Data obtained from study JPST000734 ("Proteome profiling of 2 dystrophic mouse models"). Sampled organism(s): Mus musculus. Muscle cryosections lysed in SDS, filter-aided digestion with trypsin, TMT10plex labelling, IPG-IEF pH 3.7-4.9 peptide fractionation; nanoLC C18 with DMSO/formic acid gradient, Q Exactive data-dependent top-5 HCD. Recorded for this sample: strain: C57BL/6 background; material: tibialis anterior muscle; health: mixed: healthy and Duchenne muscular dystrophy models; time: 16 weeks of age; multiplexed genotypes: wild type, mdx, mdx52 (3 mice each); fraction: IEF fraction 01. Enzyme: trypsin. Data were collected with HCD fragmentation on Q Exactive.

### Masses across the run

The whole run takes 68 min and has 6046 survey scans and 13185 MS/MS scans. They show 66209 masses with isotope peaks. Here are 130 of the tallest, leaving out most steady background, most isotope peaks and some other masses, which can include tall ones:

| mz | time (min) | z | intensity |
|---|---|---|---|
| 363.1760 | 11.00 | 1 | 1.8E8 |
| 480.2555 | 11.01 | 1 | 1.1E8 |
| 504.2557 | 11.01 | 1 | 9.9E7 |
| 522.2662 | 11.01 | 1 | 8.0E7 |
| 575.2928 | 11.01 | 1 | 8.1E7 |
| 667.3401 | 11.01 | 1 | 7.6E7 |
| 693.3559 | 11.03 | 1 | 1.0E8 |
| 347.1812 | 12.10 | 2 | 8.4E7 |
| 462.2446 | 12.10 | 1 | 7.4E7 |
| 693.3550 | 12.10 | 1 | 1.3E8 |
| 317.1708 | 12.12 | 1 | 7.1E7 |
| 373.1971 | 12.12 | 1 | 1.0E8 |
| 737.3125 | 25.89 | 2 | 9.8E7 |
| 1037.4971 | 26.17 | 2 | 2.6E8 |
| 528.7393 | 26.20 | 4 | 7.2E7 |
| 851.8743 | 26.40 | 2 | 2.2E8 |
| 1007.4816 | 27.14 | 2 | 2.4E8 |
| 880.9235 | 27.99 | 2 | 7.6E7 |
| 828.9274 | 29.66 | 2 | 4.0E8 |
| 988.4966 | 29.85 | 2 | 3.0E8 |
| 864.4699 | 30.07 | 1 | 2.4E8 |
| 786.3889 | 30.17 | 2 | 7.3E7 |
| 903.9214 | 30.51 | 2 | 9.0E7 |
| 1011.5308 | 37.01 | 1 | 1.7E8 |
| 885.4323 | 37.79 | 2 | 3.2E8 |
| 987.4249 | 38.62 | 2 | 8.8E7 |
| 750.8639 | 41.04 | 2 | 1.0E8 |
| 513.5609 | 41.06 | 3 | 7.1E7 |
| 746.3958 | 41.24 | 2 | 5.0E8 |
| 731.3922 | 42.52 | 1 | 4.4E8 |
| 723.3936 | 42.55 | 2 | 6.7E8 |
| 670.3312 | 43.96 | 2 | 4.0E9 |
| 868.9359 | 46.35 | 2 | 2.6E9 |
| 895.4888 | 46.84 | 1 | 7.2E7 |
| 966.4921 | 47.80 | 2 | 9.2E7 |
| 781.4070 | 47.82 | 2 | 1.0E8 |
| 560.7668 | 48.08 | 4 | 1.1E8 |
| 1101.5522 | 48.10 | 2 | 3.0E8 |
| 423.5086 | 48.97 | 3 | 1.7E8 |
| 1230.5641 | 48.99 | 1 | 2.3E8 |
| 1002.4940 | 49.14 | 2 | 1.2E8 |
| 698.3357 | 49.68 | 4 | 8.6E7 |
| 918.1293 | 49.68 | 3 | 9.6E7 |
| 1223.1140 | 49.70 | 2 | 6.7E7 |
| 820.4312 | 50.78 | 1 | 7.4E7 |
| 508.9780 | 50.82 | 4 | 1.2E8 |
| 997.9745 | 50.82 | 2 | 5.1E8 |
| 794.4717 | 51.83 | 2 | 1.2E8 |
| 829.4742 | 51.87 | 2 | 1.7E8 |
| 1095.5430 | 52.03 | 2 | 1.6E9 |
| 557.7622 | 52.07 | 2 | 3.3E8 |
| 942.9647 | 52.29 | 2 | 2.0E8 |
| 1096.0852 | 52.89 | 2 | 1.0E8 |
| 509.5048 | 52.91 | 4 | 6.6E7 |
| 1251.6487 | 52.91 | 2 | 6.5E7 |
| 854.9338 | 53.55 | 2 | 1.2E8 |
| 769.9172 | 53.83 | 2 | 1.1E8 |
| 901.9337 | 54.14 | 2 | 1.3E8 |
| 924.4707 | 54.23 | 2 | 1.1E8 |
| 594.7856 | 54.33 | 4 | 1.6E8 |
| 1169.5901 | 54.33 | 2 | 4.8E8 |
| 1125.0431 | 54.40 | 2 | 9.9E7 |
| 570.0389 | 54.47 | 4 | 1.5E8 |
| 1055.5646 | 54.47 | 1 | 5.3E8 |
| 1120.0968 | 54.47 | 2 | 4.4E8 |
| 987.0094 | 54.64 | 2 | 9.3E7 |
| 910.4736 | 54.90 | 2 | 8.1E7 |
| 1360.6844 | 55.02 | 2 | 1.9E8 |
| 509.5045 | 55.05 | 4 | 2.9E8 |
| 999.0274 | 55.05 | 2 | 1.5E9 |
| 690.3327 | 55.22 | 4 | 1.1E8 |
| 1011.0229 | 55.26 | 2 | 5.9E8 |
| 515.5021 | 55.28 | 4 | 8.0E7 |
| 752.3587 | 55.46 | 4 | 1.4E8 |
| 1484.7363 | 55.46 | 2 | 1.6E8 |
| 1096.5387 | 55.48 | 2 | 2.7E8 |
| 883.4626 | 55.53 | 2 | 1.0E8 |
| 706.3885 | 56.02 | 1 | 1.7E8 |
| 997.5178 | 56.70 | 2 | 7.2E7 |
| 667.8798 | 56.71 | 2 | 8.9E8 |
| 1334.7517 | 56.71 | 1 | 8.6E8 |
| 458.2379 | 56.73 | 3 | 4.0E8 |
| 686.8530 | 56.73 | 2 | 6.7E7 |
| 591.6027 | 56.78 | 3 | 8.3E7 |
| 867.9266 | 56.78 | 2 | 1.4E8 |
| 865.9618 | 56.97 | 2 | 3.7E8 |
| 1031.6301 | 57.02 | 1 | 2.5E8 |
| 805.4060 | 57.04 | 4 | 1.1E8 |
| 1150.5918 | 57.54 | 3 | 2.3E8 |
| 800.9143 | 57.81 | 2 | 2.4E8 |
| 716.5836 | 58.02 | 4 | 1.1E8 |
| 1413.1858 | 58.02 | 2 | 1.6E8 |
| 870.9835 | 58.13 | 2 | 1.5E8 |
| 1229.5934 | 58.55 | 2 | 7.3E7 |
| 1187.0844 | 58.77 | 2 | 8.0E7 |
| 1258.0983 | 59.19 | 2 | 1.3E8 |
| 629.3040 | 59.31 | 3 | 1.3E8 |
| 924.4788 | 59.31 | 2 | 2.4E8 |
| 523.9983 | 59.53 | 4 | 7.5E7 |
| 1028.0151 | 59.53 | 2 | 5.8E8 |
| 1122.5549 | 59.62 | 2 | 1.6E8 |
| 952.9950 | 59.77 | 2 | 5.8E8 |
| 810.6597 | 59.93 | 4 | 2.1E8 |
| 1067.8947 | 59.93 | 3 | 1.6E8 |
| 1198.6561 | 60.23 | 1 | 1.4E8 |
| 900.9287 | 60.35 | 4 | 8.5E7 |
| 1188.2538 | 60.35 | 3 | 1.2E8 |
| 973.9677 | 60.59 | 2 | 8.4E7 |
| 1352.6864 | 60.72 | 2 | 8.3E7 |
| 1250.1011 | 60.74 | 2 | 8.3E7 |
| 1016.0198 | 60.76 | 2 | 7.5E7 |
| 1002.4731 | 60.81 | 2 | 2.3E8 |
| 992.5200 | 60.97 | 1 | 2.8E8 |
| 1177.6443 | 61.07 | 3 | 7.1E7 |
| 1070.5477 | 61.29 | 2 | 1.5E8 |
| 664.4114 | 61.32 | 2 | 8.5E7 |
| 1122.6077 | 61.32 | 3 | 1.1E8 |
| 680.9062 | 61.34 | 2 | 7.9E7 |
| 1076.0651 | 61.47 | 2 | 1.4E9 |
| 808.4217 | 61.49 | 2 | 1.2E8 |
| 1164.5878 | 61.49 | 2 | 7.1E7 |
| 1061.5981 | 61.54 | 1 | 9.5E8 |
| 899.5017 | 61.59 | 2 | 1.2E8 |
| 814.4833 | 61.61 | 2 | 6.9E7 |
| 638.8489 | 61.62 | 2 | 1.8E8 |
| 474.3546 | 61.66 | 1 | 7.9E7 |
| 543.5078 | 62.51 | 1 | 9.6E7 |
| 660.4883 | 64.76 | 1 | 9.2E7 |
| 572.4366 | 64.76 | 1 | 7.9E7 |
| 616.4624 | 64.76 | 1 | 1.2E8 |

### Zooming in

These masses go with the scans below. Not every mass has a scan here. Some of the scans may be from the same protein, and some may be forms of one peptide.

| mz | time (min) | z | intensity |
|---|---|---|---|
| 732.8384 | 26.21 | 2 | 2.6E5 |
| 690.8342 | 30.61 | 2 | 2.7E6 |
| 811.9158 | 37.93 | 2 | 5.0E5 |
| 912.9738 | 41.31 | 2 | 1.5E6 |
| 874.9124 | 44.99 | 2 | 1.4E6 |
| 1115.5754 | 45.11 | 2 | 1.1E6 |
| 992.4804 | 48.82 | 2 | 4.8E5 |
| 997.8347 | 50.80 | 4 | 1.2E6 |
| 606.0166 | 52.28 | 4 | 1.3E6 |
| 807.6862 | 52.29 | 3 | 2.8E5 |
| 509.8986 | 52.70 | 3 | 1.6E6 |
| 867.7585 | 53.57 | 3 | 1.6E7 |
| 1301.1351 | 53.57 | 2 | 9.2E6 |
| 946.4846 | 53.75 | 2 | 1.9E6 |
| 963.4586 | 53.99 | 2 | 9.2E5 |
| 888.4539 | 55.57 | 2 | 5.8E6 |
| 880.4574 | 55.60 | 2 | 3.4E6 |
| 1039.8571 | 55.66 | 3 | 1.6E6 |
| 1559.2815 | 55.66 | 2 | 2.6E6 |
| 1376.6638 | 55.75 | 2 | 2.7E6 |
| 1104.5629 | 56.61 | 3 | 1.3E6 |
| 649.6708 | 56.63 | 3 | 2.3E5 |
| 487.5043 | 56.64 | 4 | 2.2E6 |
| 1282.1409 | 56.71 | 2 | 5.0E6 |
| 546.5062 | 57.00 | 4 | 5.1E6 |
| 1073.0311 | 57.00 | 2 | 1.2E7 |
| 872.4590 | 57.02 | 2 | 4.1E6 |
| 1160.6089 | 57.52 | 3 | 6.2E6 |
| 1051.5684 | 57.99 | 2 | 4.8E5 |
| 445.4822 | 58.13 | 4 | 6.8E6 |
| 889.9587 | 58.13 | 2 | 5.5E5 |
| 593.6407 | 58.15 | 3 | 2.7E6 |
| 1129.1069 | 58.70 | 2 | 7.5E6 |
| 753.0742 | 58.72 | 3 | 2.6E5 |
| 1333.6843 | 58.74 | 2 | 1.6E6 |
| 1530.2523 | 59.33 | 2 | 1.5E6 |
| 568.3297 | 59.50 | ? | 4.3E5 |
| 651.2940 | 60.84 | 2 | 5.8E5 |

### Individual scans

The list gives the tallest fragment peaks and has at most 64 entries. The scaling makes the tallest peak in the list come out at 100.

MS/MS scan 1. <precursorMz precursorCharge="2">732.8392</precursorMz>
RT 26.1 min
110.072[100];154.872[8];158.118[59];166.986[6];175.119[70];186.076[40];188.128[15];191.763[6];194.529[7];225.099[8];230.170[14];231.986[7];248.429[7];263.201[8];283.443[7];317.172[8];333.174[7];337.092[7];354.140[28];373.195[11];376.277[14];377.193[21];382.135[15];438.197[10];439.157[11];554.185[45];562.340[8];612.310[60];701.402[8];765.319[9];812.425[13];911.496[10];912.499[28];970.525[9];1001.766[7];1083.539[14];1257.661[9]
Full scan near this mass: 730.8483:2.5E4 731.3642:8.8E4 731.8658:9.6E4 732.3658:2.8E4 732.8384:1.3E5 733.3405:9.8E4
Annotated peaks:
110.072	immonium H
175.119	y1
354.140	a3
382.135	b3
438.197	int. PPQD
439.157	b4
554.185	b5
612.310	y5
812.425	y7
911.496	y8
1083.539	y10
ID: (ac)-SDHGDVSLPPQDR (prob. 0.99)

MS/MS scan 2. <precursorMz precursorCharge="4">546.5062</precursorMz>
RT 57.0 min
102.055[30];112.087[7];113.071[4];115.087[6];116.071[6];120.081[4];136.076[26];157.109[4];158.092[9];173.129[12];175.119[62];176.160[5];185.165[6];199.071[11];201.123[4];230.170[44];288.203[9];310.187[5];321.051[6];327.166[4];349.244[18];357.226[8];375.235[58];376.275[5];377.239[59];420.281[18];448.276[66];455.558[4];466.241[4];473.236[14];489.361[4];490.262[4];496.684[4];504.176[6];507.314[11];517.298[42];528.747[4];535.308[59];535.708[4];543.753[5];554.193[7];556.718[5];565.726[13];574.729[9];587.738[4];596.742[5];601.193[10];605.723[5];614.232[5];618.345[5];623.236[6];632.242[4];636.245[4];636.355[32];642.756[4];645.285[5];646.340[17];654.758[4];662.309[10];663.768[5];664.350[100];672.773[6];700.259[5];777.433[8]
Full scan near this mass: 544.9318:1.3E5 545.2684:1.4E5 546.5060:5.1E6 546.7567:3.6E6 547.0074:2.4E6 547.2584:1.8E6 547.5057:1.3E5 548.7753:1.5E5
Annotated peaks:
102.055	immonium E
112.087	immonium R-NH3
120.081	immonium F
136.076	immonium Y
157.109	y1-H2O
158.092	y1-NH3
173.129	int. TV-CO
175.119	y1
201.123	int. TV
230.170	intact tag
288.203	y2
349.244	a1
357.226	y3-H2O
375.235	y3
377.239	b1
420.281	a2
448.276	b2
473.236	y4-NH3
490.262	y4
496.684	y8 2+
507.314	a3
517.298	b3-H2O
535.308	b3
587.738	y10-H2O 2+
596.742	y10 2+
636.355	a4
645.285	y6-NH3
646.340	b4-H2O
662.309	y6
664.350	b4
777.433	b5
ID: (tmt)-FASEIVDTVYEDGDSIR with a calcium ion in place of two protons (+37.947 Da); the site is not settled (prob. 0.90)

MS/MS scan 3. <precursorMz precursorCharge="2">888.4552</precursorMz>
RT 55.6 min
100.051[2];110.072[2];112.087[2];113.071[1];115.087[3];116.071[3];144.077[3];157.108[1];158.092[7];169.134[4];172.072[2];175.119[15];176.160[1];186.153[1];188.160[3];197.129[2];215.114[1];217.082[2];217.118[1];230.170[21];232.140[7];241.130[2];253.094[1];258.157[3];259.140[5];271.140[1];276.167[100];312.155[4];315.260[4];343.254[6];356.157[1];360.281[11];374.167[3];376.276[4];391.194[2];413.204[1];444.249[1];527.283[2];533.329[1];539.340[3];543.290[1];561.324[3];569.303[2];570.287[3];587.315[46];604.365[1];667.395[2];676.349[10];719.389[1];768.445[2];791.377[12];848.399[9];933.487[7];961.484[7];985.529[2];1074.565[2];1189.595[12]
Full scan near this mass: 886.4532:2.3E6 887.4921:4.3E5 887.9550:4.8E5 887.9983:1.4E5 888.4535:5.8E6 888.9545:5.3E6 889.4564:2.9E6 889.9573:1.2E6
Annotated peaks:
112.087	immonium R-NH3
157.108	y1-H2O
158.092	y1-NH3
169.134	int. PV-CO
175.119	y1
197.129	int. PV
217.082	int. DT
230.170	intact tag
258.157	y2-H2O
259.140	y2-NH3
276.167	y2
312.155	int. DPV
315.260	a1
343.254	b1
374.167	y3-NH3
391.194	y3
413.204	int. PVDT
533.329	a2
561.324	b2
569.303	y5-H2O
570.287	y5-NH3
587.315	y5
676.349	b3
791.377	b4
848.399	b5
933.487	a6
961.484	b6
985.529	y9
1074.565	b7
1189.595	b8
ID: (tmt)-LW(diox)DDGIIDPVDTR (prob. 0.90)

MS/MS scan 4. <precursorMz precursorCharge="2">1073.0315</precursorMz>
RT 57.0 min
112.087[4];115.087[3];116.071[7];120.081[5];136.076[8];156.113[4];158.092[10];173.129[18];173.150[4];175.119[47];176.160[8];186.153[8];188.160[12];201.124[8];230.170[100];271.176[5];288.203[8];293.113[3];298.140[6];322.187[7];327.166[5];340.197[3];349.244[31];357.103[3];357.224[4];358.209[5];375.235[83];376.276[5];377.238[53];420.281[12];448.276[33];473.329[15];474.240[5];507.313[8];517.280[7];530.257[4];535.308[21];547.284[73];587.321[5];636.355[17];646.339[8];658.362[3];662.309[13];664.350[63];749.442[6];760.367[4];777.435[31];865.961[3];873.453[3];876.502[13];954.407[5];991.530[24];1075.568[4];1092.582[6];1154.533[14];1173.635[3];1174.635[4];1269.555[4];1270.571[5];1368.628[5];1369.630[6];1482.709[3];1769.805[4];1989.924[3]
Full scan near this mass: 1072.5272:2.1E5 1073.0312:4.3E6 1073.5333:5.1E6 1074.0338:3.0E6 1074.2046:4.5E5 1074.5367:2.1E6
Relative to scan 2, the neutral mass is about 37.95 Da lighter. The peaks in common include that scan's b2, b3, b4, b5, y1, y2, y3 and y6.
Annotated peaks:
112.087	immonium R-NH3
120.081	immonium F
136.076	immonium Y
158.092	y1-NH3
173.129	int. TV-CO
175.119	y1
201.124	int. TV
230.170	intact tag
271.176	y2-NH3
288.203	y2
293.113	int. YE
349.244	a1
357.224	y3-H2O
358.209	y3-NH3
375.235	y3
377.238	b1
420.281	a2
448.276	b2
507.313	a3
530.257	y5-NH3
535.308	b3
547.284	y5
636.355	a4
646.339	b4-H2O
662.309	y6
664.350	b4
749.442	a5
777.435	b5
876.502	b6
954.407	y8
991.530	b7
1092.582	b8
1154.533	y10
1173.635	b9-H2O
1174.635	b9-H2O M+1
1269.555	y11
1368.628	y12
1369.630	y12 M+1
ID: (tmt)-FASEIVDTVYEDGDSIR (prob. 0.99)

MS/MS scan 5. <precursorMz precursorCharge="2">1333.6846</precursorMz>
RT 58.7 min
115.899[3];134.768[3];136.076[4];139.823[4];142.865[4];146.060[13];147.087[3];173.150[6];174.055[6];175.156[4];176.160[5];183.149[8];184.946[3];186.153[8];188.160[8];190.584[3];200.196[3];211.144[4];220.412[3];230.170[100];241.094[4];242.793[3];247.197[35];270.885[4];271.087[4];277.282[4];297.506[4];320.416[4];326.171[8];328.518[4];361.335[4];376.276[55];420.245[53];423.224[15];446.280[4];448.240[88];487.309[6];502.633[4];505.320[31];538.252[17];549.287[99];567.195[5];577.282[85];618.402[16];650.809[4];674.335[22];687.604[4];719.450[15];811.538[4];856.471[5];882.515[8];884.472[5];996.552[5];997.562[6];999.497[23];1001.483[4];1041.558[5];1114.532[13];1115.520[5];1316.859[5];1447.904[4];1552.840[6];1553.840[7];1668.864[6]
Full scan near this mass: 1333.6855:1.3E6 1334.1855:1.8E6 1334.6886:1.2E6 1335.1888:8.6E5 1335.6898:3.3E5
Annotated peaks:
136.076	immonium Y
183.149	int. PL-CO
211.144	int. PL
230.170	intact tag
326.171	int. PLD
376.276	y1
420.245	a1
423.224	int. PPLD
448.240	b1
487.309	y2-H2O
505.320	y2
538.252	int. PPLDD
549.287	a2
577.282	b2
618.402	y3
674.335	b3
719.450	y4
856.471	a5
882.515	y5
884.472	b5
996.552	y6
997.562	y6 M+1
999.497	b6
1114.532	b7
1552.840	y12
1553.840	y12 M+1
ID: (tmt)-W(diox)EPPLDDGGSEIINYTLEK(tmt) (prob. 0.90)

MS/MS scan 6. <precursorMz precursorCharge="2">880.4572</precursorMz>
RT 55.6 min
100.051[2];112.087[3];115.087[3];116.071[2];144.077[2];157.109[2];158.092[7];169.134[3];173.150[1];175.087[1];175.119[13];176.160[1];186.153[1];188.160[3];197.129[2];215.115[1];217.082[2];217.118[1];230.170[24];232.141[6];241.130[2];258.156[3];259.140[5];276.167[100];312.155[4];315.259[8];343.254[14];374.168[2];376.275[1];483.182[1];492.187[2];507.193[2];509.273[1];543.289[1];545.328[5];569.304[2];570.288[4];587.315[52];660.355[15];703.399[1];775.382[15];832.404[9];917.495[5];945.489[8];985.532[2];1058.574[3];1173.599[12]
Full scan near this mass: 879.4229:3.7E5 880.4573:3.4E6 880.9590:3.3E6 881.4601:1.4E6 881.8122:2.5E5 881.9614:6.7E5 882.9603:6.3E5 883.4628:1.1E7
Compared with scan 3, this peptide measures about 16.00 Da lighter. The peaks in common include scan 3's b1, y1, y2, y5 and y9. Shifted by that mass: that scan's b2 to 545.328, b3 to 660.355, b4 to 775.382, b5 to 832.404, b6 to 945.489.
Annotated peaks:
112.087	immonium R-NH3
157.109	y1-H2O
158.092	y1-NH3
169.134	int. PV-CO
175.119	y1
197.129	int. PV
217.082	int. DT
230.170	intact tag
258.156	y2-H2O
259.140	y2-NH3
276.167	y2
312.155	int. DPV
315.259	a1
343.254	b1
374.168	y3-NH3
545.328	b2
569.304	y5-H2O
570.288	y5-NH3
587.315	y5
660.355	b3
775.382	b4
832.404	b5
917.495	a6
945.489	b6
985.532	y9
1058.574	b7
1173.599	b8
ID: (tmt)-LW(ox)DDGIIDPVDTR (prob. 0.90)

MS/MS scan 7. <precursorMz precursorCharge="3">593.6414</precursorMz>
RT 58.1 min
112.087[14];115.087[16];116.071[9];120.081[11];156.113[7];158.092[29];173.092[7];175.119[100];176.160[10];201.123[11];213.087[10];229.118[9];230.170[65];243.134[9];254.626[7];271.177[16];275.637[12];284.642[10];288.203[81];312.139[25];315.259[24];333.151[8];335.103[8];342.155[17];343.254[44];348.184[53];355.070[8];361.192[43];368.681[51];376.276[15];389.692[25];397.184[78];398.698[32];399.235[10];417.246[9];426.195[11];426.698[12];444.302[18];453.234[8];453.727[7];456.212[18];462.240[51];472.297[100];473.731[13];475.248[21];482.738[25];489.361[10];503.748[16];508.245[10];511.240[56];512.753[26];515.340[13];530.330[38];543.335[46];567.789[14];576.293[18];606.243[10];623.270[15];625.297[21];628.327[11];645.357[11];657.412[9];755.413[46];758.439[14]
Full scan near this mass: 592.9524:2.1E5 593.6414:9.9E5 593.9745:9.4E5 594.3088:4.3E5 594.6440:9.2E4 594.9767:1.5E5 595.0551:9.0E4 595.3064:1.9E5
Annotated peaks:
112.087	immonium R-NH3
158.092	y1-NH3
175.119	y1
201.123	int. DI-CO
213.087	int. PD
229.118	int. DI
230.170	intact tag
243.134	int. LE
271.177	y2-NH3
288.203	y2
315.259	a1
343.254	b1
399.235	y3-H2O
417.246	y3
444.302	a2
456.212	y7 2+
472.297	b2
503.748	y8-H2O 2+
512.753	y8 2+
515.340	a3
530.330	y4
543.335	b3
628.327	y5-NH3
645.357	y5
755.413	b5
758.439	y6
ID: (tmt)-LEAPDIDLDLELR with a calcium ion in place of two protons (+37.947 Da) (unlocalised) (prob. 0.90)

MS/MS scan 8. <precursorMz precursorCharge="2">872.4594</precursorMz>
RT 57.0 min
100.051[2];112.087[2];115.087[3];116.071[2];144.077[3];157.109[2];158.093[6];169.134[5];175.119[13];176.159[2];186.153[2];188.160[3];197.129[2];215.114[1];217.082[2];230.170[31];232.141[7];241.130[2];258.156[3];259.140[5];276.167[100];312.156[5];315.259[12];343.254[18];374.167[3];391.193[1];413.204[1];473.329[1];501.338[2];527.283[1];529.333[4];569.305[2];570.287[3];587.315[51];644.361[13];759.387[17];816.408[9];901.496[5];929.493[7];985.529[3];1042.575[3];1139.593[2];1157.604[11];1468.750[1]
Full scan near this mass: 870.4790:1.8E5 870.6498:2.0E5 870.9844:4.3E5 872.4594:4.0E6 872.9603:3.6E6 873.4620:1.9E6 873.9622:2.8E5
Relative to scan 6, this peptide measures about 16.00 Da lighter. Recurring here: scan 6's b1, y1, y2, y5 and y9. Shifted by that mass: that scan's b2 to 529.333, b3 to 644.361, b4 to 759.387, b5 to 816.408, b6 to 929.493.
Annotated peaks:
112.087	immonium R-NH3
157.109	y1-H2O
158.093	y1-NH3
169.134	int. PV-CO
175.119	y1
197.129	int. PV
217.082	int. DT
230.170	intact tag
258.156	y2-H2O
259.140	y2-NH3
276.167	y2
312.156	int. DPV
315.259	a1
343.254	b1
374.167	y3-NH3
391.193	y3
413.204	int. PVDT
501.338	a2
529.333	b2
569.305	y5-H2O
570.287	y5-NH3
587.315	y5
644.361	b3
759.387	b4
816.408	b5
901.496	a6
929.493	b6
985.529	y9
1042.575	b7
1139.593	b8-H2O
1157.604	b8
1468.750	b11
ID: (tmt)-LWDDGIIDPVDTR (prob. 0.99)

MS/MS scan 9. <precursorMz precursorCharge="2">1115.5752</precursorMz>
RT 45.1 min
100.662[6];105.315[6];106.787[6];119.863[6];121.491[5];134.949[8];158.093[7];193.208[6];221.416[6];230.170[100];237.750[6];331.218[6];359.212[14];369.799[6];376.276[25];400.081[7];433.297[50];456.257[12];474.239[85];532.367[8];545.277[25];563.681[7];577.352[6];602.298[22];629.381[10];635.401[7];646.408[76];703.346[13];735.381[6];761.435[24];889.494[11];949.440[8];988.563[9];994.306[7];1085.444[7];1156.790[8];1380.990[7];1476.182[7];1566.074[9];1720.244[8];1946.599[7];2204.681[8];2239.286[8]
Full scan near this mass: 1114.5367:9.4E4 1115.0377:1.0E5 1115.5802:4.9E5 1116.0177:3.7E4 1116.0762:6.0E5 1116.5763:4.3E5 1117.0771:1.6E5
Annotated peaks:
230.170	intact tag
331.218	a1
359.212	b1
376.276	y1
433.297	y2
474.239	b2
532.367	y3
545.277	b3
602.298	b4
629.381	y4-NH3
646.408	y4
703.346	b5
761.435	y5
889.494	y6
949.440	b7-H2O
988.563	y7
ID: (tmt)-EDAGTYTFQVQN(deam)NVGK(tmt) (prob. 0.99)

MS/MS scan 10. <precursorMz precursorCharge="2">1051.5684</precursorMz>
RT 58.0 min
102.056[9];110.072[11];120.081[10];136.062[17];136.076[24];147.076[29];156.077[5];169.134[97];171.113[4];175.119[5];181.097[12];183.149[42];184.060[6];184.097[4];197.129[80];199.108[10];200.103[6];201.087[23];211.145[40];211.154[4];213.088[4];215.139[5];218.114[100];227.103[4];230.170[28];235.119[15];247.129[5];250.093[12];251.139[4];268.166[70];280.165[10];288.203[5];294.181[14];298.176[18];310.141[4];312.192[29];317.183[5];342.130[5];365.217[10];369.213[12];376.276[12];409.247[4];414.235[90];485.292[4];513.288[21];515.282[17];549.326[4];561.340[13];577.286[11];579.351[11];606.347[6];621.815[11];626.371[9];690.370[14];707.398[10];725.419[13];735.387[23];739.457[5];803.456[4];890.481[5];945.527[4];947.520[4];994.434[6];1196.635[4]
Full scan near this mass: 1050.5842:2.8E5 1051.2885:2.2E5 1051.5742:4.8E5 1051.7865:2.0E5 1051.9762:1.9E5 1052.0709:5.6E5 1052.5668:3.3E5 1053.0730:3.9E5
Annotated peaks:
102.056	immonium E
147.076	y1
200.103	y2-H2O
201.087	y2-NH3
218.114	y2
230.170	intact tag
268.166	int. PVA
280.165	int. TVP-H2O
294.181	int. PLT-H2O
298.176	int. TVP
312.192	int. PLT
317.183	y3
369.213	int. TPVA
409.247	int. PLTP
414.235	y4
513.288	b3-CH4SO
515.282	y5
577.286	b3
579.351	int. PLTPVA
626.371	b4-CH4SO
690.370	b4
725.419	y7
739.457	b5-CH4SO
803.456	b5
890.481	b6
ID: (tmt)-M(ox)AEILSGTETVPLTPVAQ (prob. 0.99)

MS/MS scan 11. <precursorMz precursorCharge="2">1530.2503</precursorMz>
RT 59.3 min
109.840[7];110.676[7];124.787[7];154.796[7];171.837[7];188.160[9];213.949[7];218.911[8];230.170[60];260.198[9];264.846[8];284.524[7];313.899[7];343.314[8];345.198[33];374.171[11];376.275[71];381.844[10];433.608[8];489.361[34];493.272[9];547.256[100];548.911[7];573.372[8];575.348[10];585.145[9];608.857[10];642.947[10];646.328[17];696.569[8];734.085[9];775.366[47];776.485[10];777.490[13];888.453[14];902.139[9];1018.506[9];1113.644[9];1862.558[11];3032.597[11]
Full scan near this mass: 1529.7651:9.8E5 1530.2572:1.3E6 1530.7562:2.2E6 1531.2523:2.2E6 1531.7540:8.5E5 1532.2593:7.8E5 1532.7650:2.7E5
Annotated peaks:
230.170	intact tag
345.198	b1
374.171	int. PFE
376.275	y1
489.361	y2
547.256	b3
646.328	b4
775.366	b5
776.485	y4
888.453	b6
ID: (tmt)-DSDVELEC(cam)EVM(ox)GTTPFEVTWLK(tmt) (prob. 0.90)

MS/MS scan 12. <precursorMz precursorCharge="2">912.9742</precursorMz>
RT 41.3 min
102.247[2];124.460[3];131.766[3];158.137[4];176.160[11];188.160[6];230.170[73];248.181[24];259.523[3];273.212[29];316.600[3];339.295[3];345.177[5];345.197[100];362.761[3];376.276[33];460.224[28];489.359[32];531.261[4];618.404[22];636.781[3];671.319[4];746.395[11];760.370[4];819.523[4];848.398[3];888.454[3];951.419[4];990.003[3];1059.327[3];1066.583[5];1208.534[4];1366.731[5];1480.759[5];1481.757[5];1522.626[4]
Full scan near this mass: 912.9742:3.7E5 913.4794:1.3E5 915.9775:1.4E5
Annotated peaks:
230.170	intact tag
345.197	b1
376.276	y1
460.224	b2
489.359	y2
531.261	b3
618.404	y3
671.319	b5-H2O
760.370	b6
1480.759	y12
1481.757	y12 M+1
ID: (tmt)-N(deam)DAGTASC(cam)SIELK(tmt) (prob. 0.99)

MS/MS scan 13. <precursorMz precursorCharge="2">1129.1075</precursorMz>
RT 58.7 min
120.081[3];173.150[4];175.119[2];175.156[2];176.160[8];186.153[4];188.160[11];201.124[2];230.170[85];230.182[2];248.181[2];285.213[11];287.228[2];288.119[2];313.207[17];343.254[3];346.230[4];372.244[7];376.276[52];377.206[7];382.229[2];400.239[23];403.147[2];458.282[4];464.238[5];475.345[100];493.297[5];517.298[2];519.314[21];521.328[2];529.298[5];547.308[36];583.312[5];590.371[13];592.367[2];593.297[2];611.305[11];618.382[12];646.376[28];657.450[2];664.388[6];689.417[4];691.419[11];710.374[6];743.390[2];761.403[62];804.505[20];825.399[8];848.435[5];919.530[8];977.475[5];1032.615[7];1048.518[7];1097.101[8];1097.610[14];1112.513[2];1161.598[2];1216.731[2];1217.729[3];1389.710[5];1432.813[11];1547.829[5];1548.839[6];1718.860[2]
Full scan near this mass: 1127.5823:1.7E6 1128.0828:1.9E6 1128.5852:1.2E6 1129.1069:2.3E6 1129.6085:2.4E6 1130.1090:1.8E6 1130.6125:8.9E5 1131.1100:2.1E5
Annotated peaks:
120.081	immonium F
230.170	intact tag
288.119	int. SEA
376.276	y1
377.206	b1
400.239	b2-CH4SO
403.147	int. N(deam)SEA
464.238	b2
475.345	y2
547.308	b3-CH4SO
583.312	a3
590.371	y3
593.297	b3-H2O
611.305	b3
646.376	b4-CH4SO
664.388	y10-H2O 2+
691.419	y4
710.374	b4
761.403	b5-CH4SO
804.505	y5
825.399	b5
848.435	b6-CH4SO
919.530	y6
977.475	b7-CH4SO
1032.615	y7
1048.518	b8-CH4SO
1097.101	precursor-CH4SO 2+
1097.610	precursor-CH4SO 2+ M+1
1112.513	b8
1161.598	b9-CH4SO
1216.731	y9
1389.710	b11-CH4SO
1432.813	y11
1547.829	y12
1548.839	y12 M+1
1718.860	b14-CH4SO
ID: (tmt)-M(ox)SFVN(deam)SEAILDITDVK(tmt) (prob. 0.99)

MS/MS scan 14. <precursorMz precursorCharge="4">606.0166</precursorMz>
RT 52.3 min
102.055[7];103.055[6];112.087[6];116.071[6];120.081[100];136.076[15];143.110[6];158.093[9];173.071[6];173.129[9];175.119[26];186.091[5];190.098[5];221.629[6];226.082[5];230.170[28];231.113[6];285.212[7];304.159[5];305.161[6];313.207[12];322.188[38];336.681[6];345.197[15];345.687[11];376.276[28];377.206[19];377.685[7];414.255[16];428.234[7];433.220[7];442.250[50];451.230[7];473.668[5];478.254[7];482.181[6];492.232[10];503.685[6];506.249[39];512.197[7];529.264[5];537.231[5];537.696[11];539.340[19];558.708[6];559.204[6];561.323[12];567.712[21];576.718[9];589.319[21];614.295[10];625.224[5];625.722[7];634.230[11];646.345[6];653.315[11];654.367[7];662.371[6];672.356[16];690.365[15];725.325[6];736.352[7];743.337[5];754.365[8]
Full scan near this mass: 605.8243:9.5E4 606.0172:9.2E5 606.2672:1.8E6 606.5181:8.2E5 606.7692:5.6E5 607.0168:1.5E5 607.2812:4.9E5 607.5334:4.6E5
Annotated peaks:
102.055	immonium E
112.087	immonium R-NH3
120.081	immonium F
136.076	immonium Y
158.093	y1-NH3
175.119	y1
230.170	intact tag
305.161	y2-NH3
322.188	y2
377.206	b1
433.220	y3-H2O
442.250	b2-CH4SO
451.230	y3
478.254	a2
503.685	y7-NH3 2+
506.249	b2
512.197	y7 2+
567.712	y8-H2O 2+
576.718	y8 2+
589.319	b3-CH4SO
614.295	y4
625.224	y9-H2O 2+
625.722	y9-NH3 2+
634.230	y9 2+
653.315	b3
690.365	b4-CH4SO
736.352	b4-H2O
754.365	b4
ID: (tmt)-M(ox)EFTVTSLDENQEYEFR with a calcium ion in place of two protons (+37.947 Da) (unlocalised) (prob. 0.90)

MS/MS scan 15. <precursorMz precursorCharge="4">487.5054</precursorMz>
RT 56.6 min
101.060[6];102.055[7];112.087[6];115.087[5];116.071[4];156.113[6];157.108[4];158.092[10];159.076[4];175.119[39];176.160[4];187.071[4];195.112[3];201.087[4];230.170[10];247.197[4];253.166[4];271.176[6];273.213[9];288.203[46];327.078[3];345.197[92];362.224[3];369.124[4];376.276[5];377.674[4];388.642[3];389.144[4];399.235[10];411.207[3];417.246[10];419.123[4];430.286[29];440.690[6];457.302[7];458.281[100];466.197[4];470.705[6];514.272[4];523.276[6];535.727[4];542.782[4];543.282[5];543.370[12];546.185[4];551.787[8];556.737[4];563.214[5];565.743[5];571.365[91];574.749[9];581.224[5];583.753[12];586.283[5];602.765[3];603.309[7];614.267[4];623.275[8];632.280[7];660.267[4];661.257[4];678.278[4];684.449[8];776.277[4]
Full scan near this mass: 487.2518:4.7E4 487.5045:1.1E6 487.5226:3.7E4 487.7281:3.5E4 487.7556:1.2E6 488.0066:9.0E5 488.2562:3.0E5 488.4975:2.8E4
Annotated peaks:
102.055	immonium E
112.087	immonium R-NH3
157.108	y1-H2O
158.092	y1-NH3
159.076	int. EG-CO
175.119	y1
187.071	int. EG
195.112	int. PP
201.087	int. AE
230.170	intact tag
271.176	y2-NH3
288.203	y2
345.197	b1
377.674	y6 2+
399.235	y3-H2O
417.246	y3
430.286	a2
458.281	b2
470.705	y8 2+
543.370	a3
571.365	b3
574.749	y10-H2O 2+
583.753	y10 2+
623.275	y11-H2O 2+
632.280	y11 2+
684.449	b4
ID: (tmt)-DILIPPEGELDAELR with a calcium ion in place of two protons (+37.947 Da) (unlocalised) (prob. 0.90)

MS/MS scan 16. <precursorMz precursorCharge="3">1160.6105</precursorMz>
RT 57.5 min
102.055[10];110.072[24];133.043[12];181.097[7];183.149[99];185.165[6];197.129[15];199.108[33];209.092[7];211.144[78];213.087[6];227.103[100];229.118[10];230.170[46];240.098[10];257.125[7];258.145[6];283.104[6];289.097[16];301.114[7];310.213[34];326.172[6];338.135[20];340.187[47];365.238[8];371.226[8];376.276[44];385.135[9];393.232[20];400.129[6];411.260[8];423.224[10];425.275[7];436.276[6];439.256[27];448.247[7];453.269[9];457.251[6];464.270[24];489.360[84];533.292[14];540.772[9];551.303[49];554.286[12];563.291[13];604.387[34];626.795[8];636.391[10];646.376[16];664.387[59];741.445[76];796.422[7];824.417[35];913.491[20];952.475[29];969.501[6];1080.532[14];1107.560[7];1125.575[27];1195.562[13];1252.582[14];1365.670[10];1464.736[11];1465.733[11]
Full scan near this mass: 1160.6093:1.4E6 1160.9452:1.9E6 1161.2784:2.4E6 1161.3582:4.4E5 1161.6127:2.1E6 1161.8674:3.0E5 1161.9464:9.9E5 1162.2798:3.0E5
Annotated peaks:
102.055	immonium E
110.072	immonium H
133.043	immonium C(cam)
183.149	int. PI-CO
197.129	int. VP
199.108	int. EP-CO
209.092	int. EP-H2O
211.144	int. PI
213.087	int. PD
227.103	int. EP
229.118	int. VE
230.170	intact tag
257.125	int. QQ
289.097	int. C(cam)Q
301.114	int. QN(deam)G
310.213	int. IVP
326.172	int. VEP
340.187	int. PEI
365.238	a1
371.226	y4 2+
376.276	y1
385.135	int. PDGD
393.232	b1
436.276	a2
439.256	int. PIVE
448.247	y6-H2O 2+
453.269	int. PEIL
457.251	y6 2+
464.270	b2
489.360	y2
533.292	b3-H2O
551.303	b3
554.286	y8-H2O 2+
563.291	y8 2+
604.387	y3
636.391	a4
646.376	b4-H2O
664.387	b4
741.445	y4
796.422	a5
824.417	b5
913.491	y6
952.475	b6
1080.532	b7
1107.560	y8-H2O
1125.575	y8
1195.562	b8
1252.582	b9
1365.670	b10
1464.736	b11
1465.733	b11 M+1
ID: (tmt)-YASIC(cam)QQN(deam)GIVPIVEPEILPDGDHDLK(tmt) (prob. 0.99)

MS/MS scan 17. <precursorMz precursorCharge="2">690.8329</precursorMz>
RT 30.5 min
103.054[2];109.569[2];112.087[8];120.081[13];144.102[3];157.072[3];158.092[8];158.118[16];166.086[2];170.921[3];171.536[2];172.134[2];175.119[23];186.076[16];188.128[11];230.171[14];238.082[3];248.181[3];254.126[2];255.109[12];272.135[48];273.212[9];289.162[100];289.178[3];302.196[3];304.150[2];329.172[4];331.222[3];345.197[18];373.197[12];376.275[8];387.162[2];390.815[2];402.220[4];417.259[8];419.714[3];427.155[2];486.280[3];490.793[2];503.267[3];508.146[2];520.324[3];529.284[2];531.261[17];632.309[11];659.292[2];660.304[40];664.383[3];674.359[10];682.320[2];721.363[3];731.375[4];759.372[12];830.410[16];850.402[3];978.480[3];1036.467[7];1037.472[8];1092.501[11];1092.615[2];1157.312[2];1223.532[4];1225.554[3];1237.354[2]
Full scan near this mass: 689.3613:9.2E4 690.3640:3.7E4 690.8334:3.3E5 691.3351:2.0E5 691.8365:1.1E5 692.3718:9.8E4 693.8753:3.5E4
Annotated peaks:
112.087	immonium R-NH3
120.081	immonium F
158.092	y1-NH3
175.119	y1
230.171	intact tag
272.135	y2-NH3
289.162	y2
345.197	b1
387.162	y3-NH3
402.220	b2
503.267	a3
531.261	b3
632.309	a4
660.304	b4
682.320	precursor-NH3 2+
721.363	y6
731.375	a5
759.372	b5
830.410	b6
850.402	y7
1036.467	y9
1037.472	y9 M+1
1092.501	b8
ID: (tmt)-N(deam)GEEVAFDNR (prob. 0.99)

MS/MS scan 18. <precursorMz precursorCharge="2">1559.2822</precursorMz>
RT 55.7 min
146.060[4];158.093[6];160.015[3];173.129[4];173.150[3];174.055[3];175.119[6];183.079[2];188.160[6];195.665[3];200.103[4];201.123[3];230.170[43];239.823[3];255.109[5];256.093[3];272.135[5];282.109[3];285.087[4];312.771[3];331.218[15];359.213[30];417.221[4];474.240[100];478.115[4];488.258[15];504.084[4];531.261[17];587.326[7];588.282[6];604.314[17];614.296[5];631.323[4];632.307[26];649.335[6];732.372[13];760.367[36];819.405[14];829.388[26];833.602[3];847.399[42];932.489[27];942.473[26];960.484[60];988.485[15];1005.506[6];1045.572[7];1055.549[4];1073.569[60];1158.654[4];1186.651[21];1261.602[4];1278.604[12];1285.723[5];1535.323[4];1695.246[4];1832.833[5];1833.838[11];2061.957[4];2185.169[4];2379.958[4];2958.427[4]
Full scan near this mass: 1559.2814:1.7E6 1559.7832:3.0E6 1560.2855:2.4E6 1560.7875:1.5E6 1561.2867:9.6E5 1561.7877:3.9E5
Annotated peaks:
158.093	y1-NH3
173.129	int. SL-CO
175.119	y1
200.103	int. AQ
201.123	int. SL
230.170	intact tag
272.135	y2-NH3
331.218	a1
359.213	b1
417.221	y3
474.240	b2
488.258	y4
531.261	b3
587.326	y5
604.314	a4
614.296	b4-H2O
632.307	b4
732.372	a5
760.367	b5
819.405	a6
829.388	b6-H2O
847.399	b6
932.489	a7
942.473	b7-H2O
960.484	b7
988.485	y8-NH3
1005.506	y8
1045.572	a8
1055.549	b8-H2O
1073.569	b8
1158.654	a9
1186.651	b9
1278.604	y11
1285.723	b10
1832.833	y17
ID: (tmt)-EDGTQSLIIVPASPSDSGEW(diox)TVVAQNR (prob. 0.85)

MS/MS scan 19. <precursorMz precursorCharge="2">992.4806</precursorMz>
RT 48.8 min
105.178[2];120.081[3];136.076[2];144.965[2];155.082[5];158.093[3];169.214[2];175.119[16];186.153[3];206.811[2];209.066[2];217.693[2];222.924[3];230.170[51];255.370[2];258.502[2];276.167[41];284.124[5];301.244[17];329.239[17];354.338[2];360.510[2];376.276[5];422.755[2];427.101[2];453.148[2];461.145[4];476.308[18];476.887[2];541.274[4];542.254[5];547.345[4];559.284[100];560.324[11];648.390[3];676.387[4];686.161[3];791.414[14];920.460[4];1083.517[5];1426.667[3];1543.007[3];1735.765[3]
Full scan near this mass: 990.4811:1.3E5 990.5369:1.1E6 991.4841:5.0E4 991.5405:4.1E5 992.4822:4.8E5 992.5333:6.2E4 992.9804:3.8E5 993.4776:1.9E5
Annotated peaks:
120.081	immonium F
136.076	immonium Y
155.082	int. PG
158.093	y1-NH3
175.119	y1
230.170	intact tag
276.167	y2
284.124	int. PGE
301.244	a1
329.239	b1
476.308	b2
541.274	y5-H2O
542.254	y5-NH3
547.345	b3
559.284	y5
648.390	a4
676.387	b4
791.414	b5
920.460	b6
1083.517	b7
ID: (tmt)-VFAEN(deam)EYGIGDPGETR (prob. 0.99)

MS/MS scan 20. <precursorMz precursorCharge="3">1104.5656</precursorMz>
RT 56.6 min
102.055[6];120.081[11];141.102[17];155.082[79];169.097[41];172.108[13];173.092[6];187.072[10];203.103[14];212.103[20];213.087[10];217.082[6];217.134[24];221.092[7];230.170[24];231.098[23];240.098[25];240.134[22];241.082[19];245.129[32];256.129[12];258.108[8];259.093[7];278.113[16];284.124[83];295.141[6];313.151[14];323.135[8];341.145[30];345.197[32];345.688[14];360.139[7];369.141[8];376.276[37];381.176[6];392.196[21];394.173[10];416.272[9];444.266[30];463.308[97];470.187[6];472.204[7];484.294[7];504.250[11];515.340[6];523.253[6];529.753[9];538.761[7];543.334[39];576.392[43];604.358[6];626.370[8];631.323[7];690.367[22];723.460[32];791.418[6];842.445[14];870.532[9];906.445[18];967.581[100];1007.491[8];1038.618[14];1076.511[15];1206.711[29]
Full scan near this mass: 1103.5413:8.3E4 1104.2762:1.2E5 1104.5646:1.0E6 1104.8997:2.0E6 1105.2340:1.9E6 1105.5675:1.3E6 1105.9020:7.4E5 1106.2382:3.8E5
Annotated peaks:
102.055	immonium E
120.081	immonium F
141.102	int. PA-CO
155.082	int. GP
169.097	int. PA
187.072	int. GE
203.103	int. TE-CO
212.103	int. GPG
213.087	int. TE-H2O
217.082	int. TD
217.134	int. PF-CO
230.170	intact tag
231.098	int. TE
240.098	int. EQ-H2O
240.134	int. PAA
241.082	int. EE-H2O
245.129	int. PF
258.108	int. EQ
259.093	int. EE
284.124	int. PGE
341.145	int. GPGE
345.197	b1
360.139	int. TEE
376.276	y1
381.176	int. PGEP
392.196	int. PFF
416.272	a2
444.266	b2
463.308	y2
484.294	y6 2+
515.340	a3
523.253	int. PGEPAA
543.334	b3
576.392	y3
626.370	b4-CH4SO
631.323	int. PAAPFF
690.367	b4
723.460	y4
791.418	b5
842.445	b6-CH4SO
870.532	y5
906.445	b6
967.581	y6
1007.491	b7
1038.618	y7
1076.511	b8-H2O
1206.711	y9
ID: (tmt)-DVVM(ox)TDTSITEEQAGPGEPAAPFFISK(tmt) (prob. 0.99)

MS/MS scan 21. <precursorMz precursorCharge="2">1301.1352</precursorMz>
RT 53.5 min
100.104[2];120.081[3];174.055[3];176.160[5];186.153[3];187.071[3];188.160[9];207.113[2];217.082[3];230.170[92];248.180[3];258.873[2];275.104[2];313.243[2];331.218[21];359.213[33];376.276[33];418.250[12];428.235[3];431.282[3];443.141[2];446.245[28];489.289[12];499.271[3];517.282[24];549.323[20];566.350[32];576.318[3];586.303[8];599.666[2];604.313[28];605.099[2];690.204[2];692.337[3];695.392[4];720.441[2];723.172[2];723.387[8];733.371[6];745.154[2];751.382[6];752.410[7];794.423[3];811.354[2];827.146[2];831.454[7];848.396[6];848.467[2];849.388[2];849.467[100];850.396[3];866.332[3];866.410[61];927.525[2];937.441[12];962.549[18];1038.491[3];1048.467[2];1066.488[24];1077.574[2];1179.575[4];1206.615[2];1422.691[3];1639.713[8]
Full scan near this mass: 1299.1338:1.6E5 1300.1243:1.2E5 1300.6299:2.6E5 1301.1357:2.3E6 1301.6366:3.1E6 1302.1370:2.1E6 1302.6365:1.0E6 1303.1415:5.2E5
Annotated peaks:
120.081	immonium F
187.071	int. DA
217.082	int. SE
230.170	intact tag
331.218	a1
359.213	b1
376.276	y1
418.250	a2
428.235	b2-H2O
446.245	b2
489.289	a3
499.271	b3-H2O
517.282	b3
549.323	y2-NH3
566.350	y2
576.318	a4
586.303	b4-H2O
604.313	b4
695.392	y3
723.387	a5
733.371	b5-H2O
751.382	b5
752.410	y4
831.454	y5-H2O
848.396	b6-H2O
849.467	y5
866.410	b6
937.441	b7
962.549	y6
1038.491	a8
1066.488	b8
1077.574	y7
1179.575	b9
1206.615	y8
1422.691	y10
1639.713	b13
ID: (tmt)-ESASFDAEISEEDIPGEW(kyn)K(tmt) (prob. 0.90)

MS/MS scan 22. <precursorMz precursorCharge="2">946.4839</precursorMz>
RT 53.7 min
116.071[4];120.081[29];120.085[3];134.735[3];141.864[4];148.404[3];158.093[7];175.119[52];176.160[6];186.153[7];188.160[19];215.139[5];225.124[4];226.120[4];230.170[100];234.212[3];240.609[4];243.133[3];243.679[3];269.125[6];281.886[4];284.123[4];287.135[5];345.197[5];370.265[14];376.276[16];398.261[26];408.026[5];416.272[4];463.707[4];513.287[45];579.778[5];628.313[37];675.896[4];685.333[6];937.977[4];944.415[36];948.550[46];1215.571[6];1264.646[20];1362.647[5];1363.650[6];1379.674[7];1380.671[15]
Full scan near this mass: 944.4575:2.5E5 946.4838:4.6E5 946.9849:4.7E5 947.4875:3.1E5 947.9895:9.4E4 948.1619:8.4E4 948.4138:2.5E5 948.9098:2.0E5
Annotated peaks:
120.081	immonium F
158.093	y1-NH3
175.119	y1
215.139	int. IT
225.124	int. IE-H2O
230.170	intact tag
243.133	int. IE
287.135	y2-NH3
370.265	a2
398.261	b2
513.287	b3
628.313	b4
685.333	b5
937.977	precursor-NH3 2+
944.415	b8
948.550	y8
1215.571	b11
1264.646	y12
1362.647	b12
1363.650	b12 M+1
1379.674	y13
ID: (tmt)-PADDGGSDITGFIIER (prob. 0.99)

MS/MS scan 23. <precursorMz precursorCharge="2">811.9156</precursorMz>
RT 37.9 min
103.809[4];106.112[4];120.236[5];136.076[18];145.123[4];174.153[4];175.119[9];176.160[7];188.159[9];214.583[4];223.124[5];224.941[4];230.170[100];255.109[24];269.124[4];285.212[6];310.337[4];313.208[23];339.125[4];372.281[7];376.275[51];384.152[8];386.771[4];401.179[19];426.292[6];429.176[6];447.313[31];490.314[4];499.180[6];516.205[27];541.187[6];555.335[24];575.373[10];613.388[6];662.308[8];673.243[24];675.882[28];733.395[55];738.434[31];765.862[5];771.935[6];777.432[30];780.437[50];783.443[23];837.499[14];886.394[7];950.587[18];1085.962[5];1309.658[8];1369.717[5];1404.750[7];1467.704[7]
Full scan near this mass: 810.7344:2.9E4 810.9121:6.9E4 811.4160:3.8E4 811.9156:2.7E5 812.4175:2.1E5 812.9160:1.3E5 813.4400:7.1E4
Annotated peaks:
136.076	immonium Y
230.170	intact tag
376.275	y1
401.179	a3
429.176	b3
447.313	y2
516.205	int. DRED
541.187	b4-NH3
575.373	y3
673.243	b5
675.882	y9 2+
733.395	y10 2+
738.434	y4
837.499	y5
950.587	y6
ID: (ac)-DDREDLVYQAK(tmt) (prob. 0.99)

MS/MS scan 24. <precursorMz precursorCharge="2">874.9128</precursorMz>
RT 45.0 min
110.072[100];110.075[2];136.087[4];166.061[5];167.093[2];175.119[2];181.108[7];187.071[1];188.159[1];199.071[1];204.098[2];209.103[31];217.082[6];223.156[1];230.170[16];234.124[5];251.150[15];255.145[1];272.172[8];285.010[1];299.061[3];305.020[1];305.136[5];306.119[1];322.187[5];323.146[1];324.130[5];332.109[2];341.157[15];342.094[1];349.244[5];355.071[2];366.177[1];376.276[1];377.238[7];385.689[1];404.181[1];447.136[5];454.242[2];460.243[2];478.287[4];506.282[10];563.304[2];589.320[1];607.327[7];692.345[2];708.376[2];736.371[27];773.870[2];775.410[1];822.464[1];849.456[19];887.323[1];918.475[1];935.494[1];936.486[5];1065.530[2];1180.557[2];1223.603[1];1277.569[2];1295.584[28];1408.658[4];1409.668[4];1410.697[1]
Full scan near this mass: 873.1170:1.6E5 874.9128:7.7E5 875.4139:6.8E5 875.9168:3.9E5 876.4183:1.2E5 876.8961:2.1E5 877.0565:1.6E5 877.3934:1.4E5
Annotated peaks:
110.072	immonium H
181.108	int. HA-CO
187.071	y2-NH3
199.071	int. SE-H2O
204.098	y2
209.103	int. HA
217.082	int. SE
223.156	int. IH-CO
230.170	intact tag
251.150	int. IH
322.187	int. IHA
323.146	y3-H2O
324.130	y3-NH3
332.109	int. SED
341.157	y3
349.244	a1
366.177	int. DIH
377.238	b1
447.136	int. SEDD
454.242	y4
478.287	a2
506.282	b2
589.320	b3-H2O
607.327	b3
708.376	a4
736.371	b4
849.456	b5
918.475	b6-H2O
936.486	b6
1065.530	b7
1180.557	b8
1277.569	b9-H2O
1295.584	b9
1408.658	b10
1409.668	b10 M+1
ID: (tmt)-FETEISEDDIHAN (prob. 0.99)

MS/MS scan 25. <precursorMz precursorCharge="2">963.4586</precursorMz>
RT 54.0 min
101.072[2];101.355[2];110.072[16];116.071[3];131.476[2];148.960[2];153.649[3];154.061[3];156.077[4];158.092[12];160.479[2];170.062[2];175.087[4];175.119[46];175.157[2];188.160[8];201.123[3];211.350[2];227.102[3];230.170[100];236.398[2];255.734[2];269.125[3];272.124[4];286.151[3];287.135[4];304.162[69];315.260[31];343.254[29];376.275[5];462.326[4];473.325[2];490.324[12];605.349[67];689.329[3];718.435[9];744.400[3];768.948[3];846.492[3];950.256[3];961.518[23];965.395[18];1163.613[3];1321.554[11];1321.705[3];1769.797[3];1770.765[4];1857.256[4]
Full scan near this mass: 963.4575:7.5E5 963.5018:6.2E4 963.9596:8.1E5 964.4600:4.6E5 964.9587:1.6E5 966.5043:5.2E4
Annotated peaks:
101.072	immonium Q
158.092	y1-NH3
175.119	y1
230.170	intact tag
286.151	y2-H2O
287.135	y2-NH3
304.162	y2
315.260	a1
343.254	b1
462.326	a2
490.324	b2
605.349	b3
718.435	b4
846.492	b5
961.518	b6
965.395	y7
1321.554	y10
ID: (tmt)-IFDLQDW(ox)SQEDER (prob. 0.75)

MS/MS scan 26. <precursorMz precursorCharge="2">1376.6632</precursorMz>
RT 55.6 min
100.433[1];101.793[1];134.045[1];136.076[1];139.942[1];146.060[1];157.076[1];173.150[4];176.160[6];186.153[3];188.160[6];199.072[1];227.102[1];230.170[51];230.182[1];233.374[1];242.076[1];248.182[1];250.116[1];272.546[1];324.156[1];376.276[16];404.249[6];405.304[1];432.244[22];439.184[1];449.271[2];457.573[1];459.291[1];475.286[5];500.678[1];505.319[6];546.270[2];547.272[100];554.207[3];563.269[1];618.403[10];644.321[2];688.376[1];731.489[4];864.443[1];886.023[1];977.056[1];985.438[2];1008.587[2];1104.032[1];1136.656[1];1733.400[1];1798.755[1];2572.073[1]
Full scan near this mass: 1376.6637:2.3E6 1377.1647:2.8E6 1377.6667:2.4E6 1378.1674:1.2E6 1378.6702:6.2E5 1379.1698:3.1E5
Annotated peaks:
136.076	immonium Y
227.102	int. PE
230.170	intact tag
324.156	int. PPE
376.276	y1
404.249	a1
432.244	b1
439.184	int. DPPE
505.319	y2
547.272	b2
554.207	int. PPEDD
618.403	y3
644.321	b3
731.489	y4
985.438	b6
1008.587	y6
1136.656	y7
ID: (tmt)-W(ox)DPPEDDGGC(cam)EIQNYILEK(tmt) (prob. 0.90)

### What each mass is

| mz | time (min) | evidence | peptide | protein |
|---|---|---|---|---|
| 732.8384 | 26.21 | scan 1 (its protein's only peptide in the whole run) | (ac)-SDHGDVSLPPQDR | Stambp (rests on one peptide) |
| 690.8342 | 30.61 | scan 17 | (tmt)-N(deam)GEEVAFDNR | Ttn |
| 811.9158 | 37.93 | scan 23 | (ac)-DDREDLVYQAK(tmt) | Ywhae |
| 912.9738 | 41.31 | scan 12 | (tmt)-N(deam)DAGTASC(cam)SIELK(tmt) | Ttn |
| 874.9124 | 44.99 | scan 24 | (tmt)-FETEISEDDIHAN | Ttn |
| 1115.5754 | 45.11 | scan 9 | (tmt)-EDAGTYTFQVQN(deam)NVGK(tmt) | Ttn |
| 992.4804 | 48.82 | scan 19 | (tmt)-VFAEN(deam)EYGIGDPGETR | Ttn |
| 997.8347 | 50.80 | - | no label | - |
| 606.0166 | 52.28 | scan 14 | (tmt)-M(ox)EFTVTSLDENQEYEFR and a calcium ion in place of two protons (+37.947 Da), position not fixed by the fragments | Ttn |
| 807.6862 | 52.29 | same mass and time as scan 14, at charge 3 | (tmt)-M(ox)EFTVTSLDENQEYEFR plus a calcium ion in place of two protons (+37.947 Da), site not determined | Ttn |
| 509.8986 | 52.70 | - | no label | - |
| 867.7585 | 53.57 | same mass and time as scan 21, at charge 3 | (tmt)-ESASFDAEISEEDIPGEW(kyn)K(tmt) | Ttn |
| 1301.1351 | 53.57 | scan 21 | (tmt)-ESASFDAEISEEDIPGEW(kyn)K(tmt) | Ttn |
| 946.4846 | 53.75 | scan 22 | (tmt)-PADDGGSDITGFIIER | Ttn |
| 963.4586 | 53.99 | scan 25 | (tmt)-IFDLQDW(ox)SQEDER (uncertain) | Sucla2, if the peptide is right |
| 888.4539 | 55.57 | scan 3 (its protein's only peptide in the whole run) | (tmt)-LW(diox)DDGIIDPVDTR | Mccc2 (rests on one peptide) |
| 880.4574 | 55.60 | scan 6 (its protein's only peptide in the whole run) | (tmt)-LW(ox)DDGIIDPVDTR | Mccc2 (rests on one peptide) |
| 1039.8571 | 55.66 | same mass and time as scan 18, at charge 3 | (tmt)-EDGTQSLIIVPASPSDSGEW(diox)TVVAQNR | Ttn |
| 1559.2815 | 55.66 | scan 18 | (tmt)-EDGTQSLIIVPASPSDSGEW(diox)TVVAQNR | Ttn |
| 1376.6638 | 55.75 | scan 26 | (tmt)-W(ox)DPPEDDGGC(cam)EIQNYILEK(tmt) | Ttn |
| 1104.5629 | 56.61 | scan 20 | (tmt)-DVVM(ox)TDTSITEEQAGPGEPAAPFFISK(tmt) | Ttn |
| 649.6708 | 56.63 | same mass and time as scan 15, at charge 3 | (tmt)-DILIPPEGELDAELR, carrying a calcium ion in place of two protons (+37.947 Da) at an undetermined site | Ttn |
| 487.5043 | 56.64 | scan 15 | (tmt)-DILIPPEGELDAELR plus a calcium ion in place of two protons (+37.947 Da), site not determined | Ttn |
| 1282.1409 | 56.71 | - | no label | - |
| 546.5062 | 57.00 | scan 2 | (tmt)-FASEIVDTVYEDGDSIR and a calcium ion in place of two protons (+37.947 Da), position not fixed by the fragments | Col6a3 |
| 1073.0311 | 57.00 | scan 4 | (tmt)-FASEIVDTVYEDGDSIR | Col6a3 |
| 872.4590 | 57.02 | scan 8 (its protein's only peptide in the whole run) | (tmt)-LWDDGIIDPVDTR | Mccc2 (rests on one peptide) |
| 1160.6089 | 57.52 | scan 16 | (tmt)-YASIC(cam)QQN(deam)GIVPIVEPEILPDGDHDLK(tmt) | Aldoa (or a close relative) |
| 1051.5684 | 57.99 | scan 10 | (tmt)-M(ox)AEILSGTETVPLTPVAQ | Ttn |
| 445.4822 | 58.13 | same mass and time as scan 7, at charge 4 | (tmt)-LEAPDIDLDLELR plus a calcium ion in place of two protons (+37.947 Da), site not determined | Ttn |
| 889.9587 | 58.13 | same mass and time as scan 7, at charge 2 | (tmt)-LEAPDIDLDLELR, carrying a calcium ion in place of two protons (+37.947 Da) at an undetermined site | Ttn |
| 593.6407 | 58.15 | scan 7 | (tmt)-LEAPDIDLDLELR with a calcium ion in place of two protons (+37.947 Da) (unlocalised) | Ttn |
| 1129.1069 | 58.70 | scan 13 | (tmt)-M(ox)SFVN(deam)SEAILDITDVK(tmt) | Ttn |
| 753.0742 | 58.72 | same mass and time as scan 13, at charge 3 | (tmt)-M(ox)SFVN(deam)SEAILDITDVK(tmt) | Ttn |
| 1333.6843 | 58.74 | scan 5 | (tmt)-W(diox)EPPLDDGGSEIINYTLEK(tmt) | Ttn |
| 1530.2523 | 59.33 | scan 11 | (tmt)-DSDVELEC(cam)EVM(ox)GTTPFEVTWLK(tmt) | Ttn |
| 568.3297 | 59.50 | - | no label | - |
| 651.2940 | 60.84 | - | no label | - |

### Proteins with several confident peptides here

- Scans 5, 7, 9, 10, 11, 12, 13, 14, 15, 17, 18, 19, 20, 21, 22, 24 and 26: 17 peptides of Titin (Ttn, A2ASS6). These scans cover residues 1063-1089, 1515-1541, 4674-4689, 5826-5838, 5857-5878, 6657-6672, 13201-13219, 13915-13927, 14558-14567, 16611-16629, 17009-17024, 20106-20124, 20349-20365, 21475-21489, 21649-21664, 24726-24738 and 33703-33720 of its 35213 residues.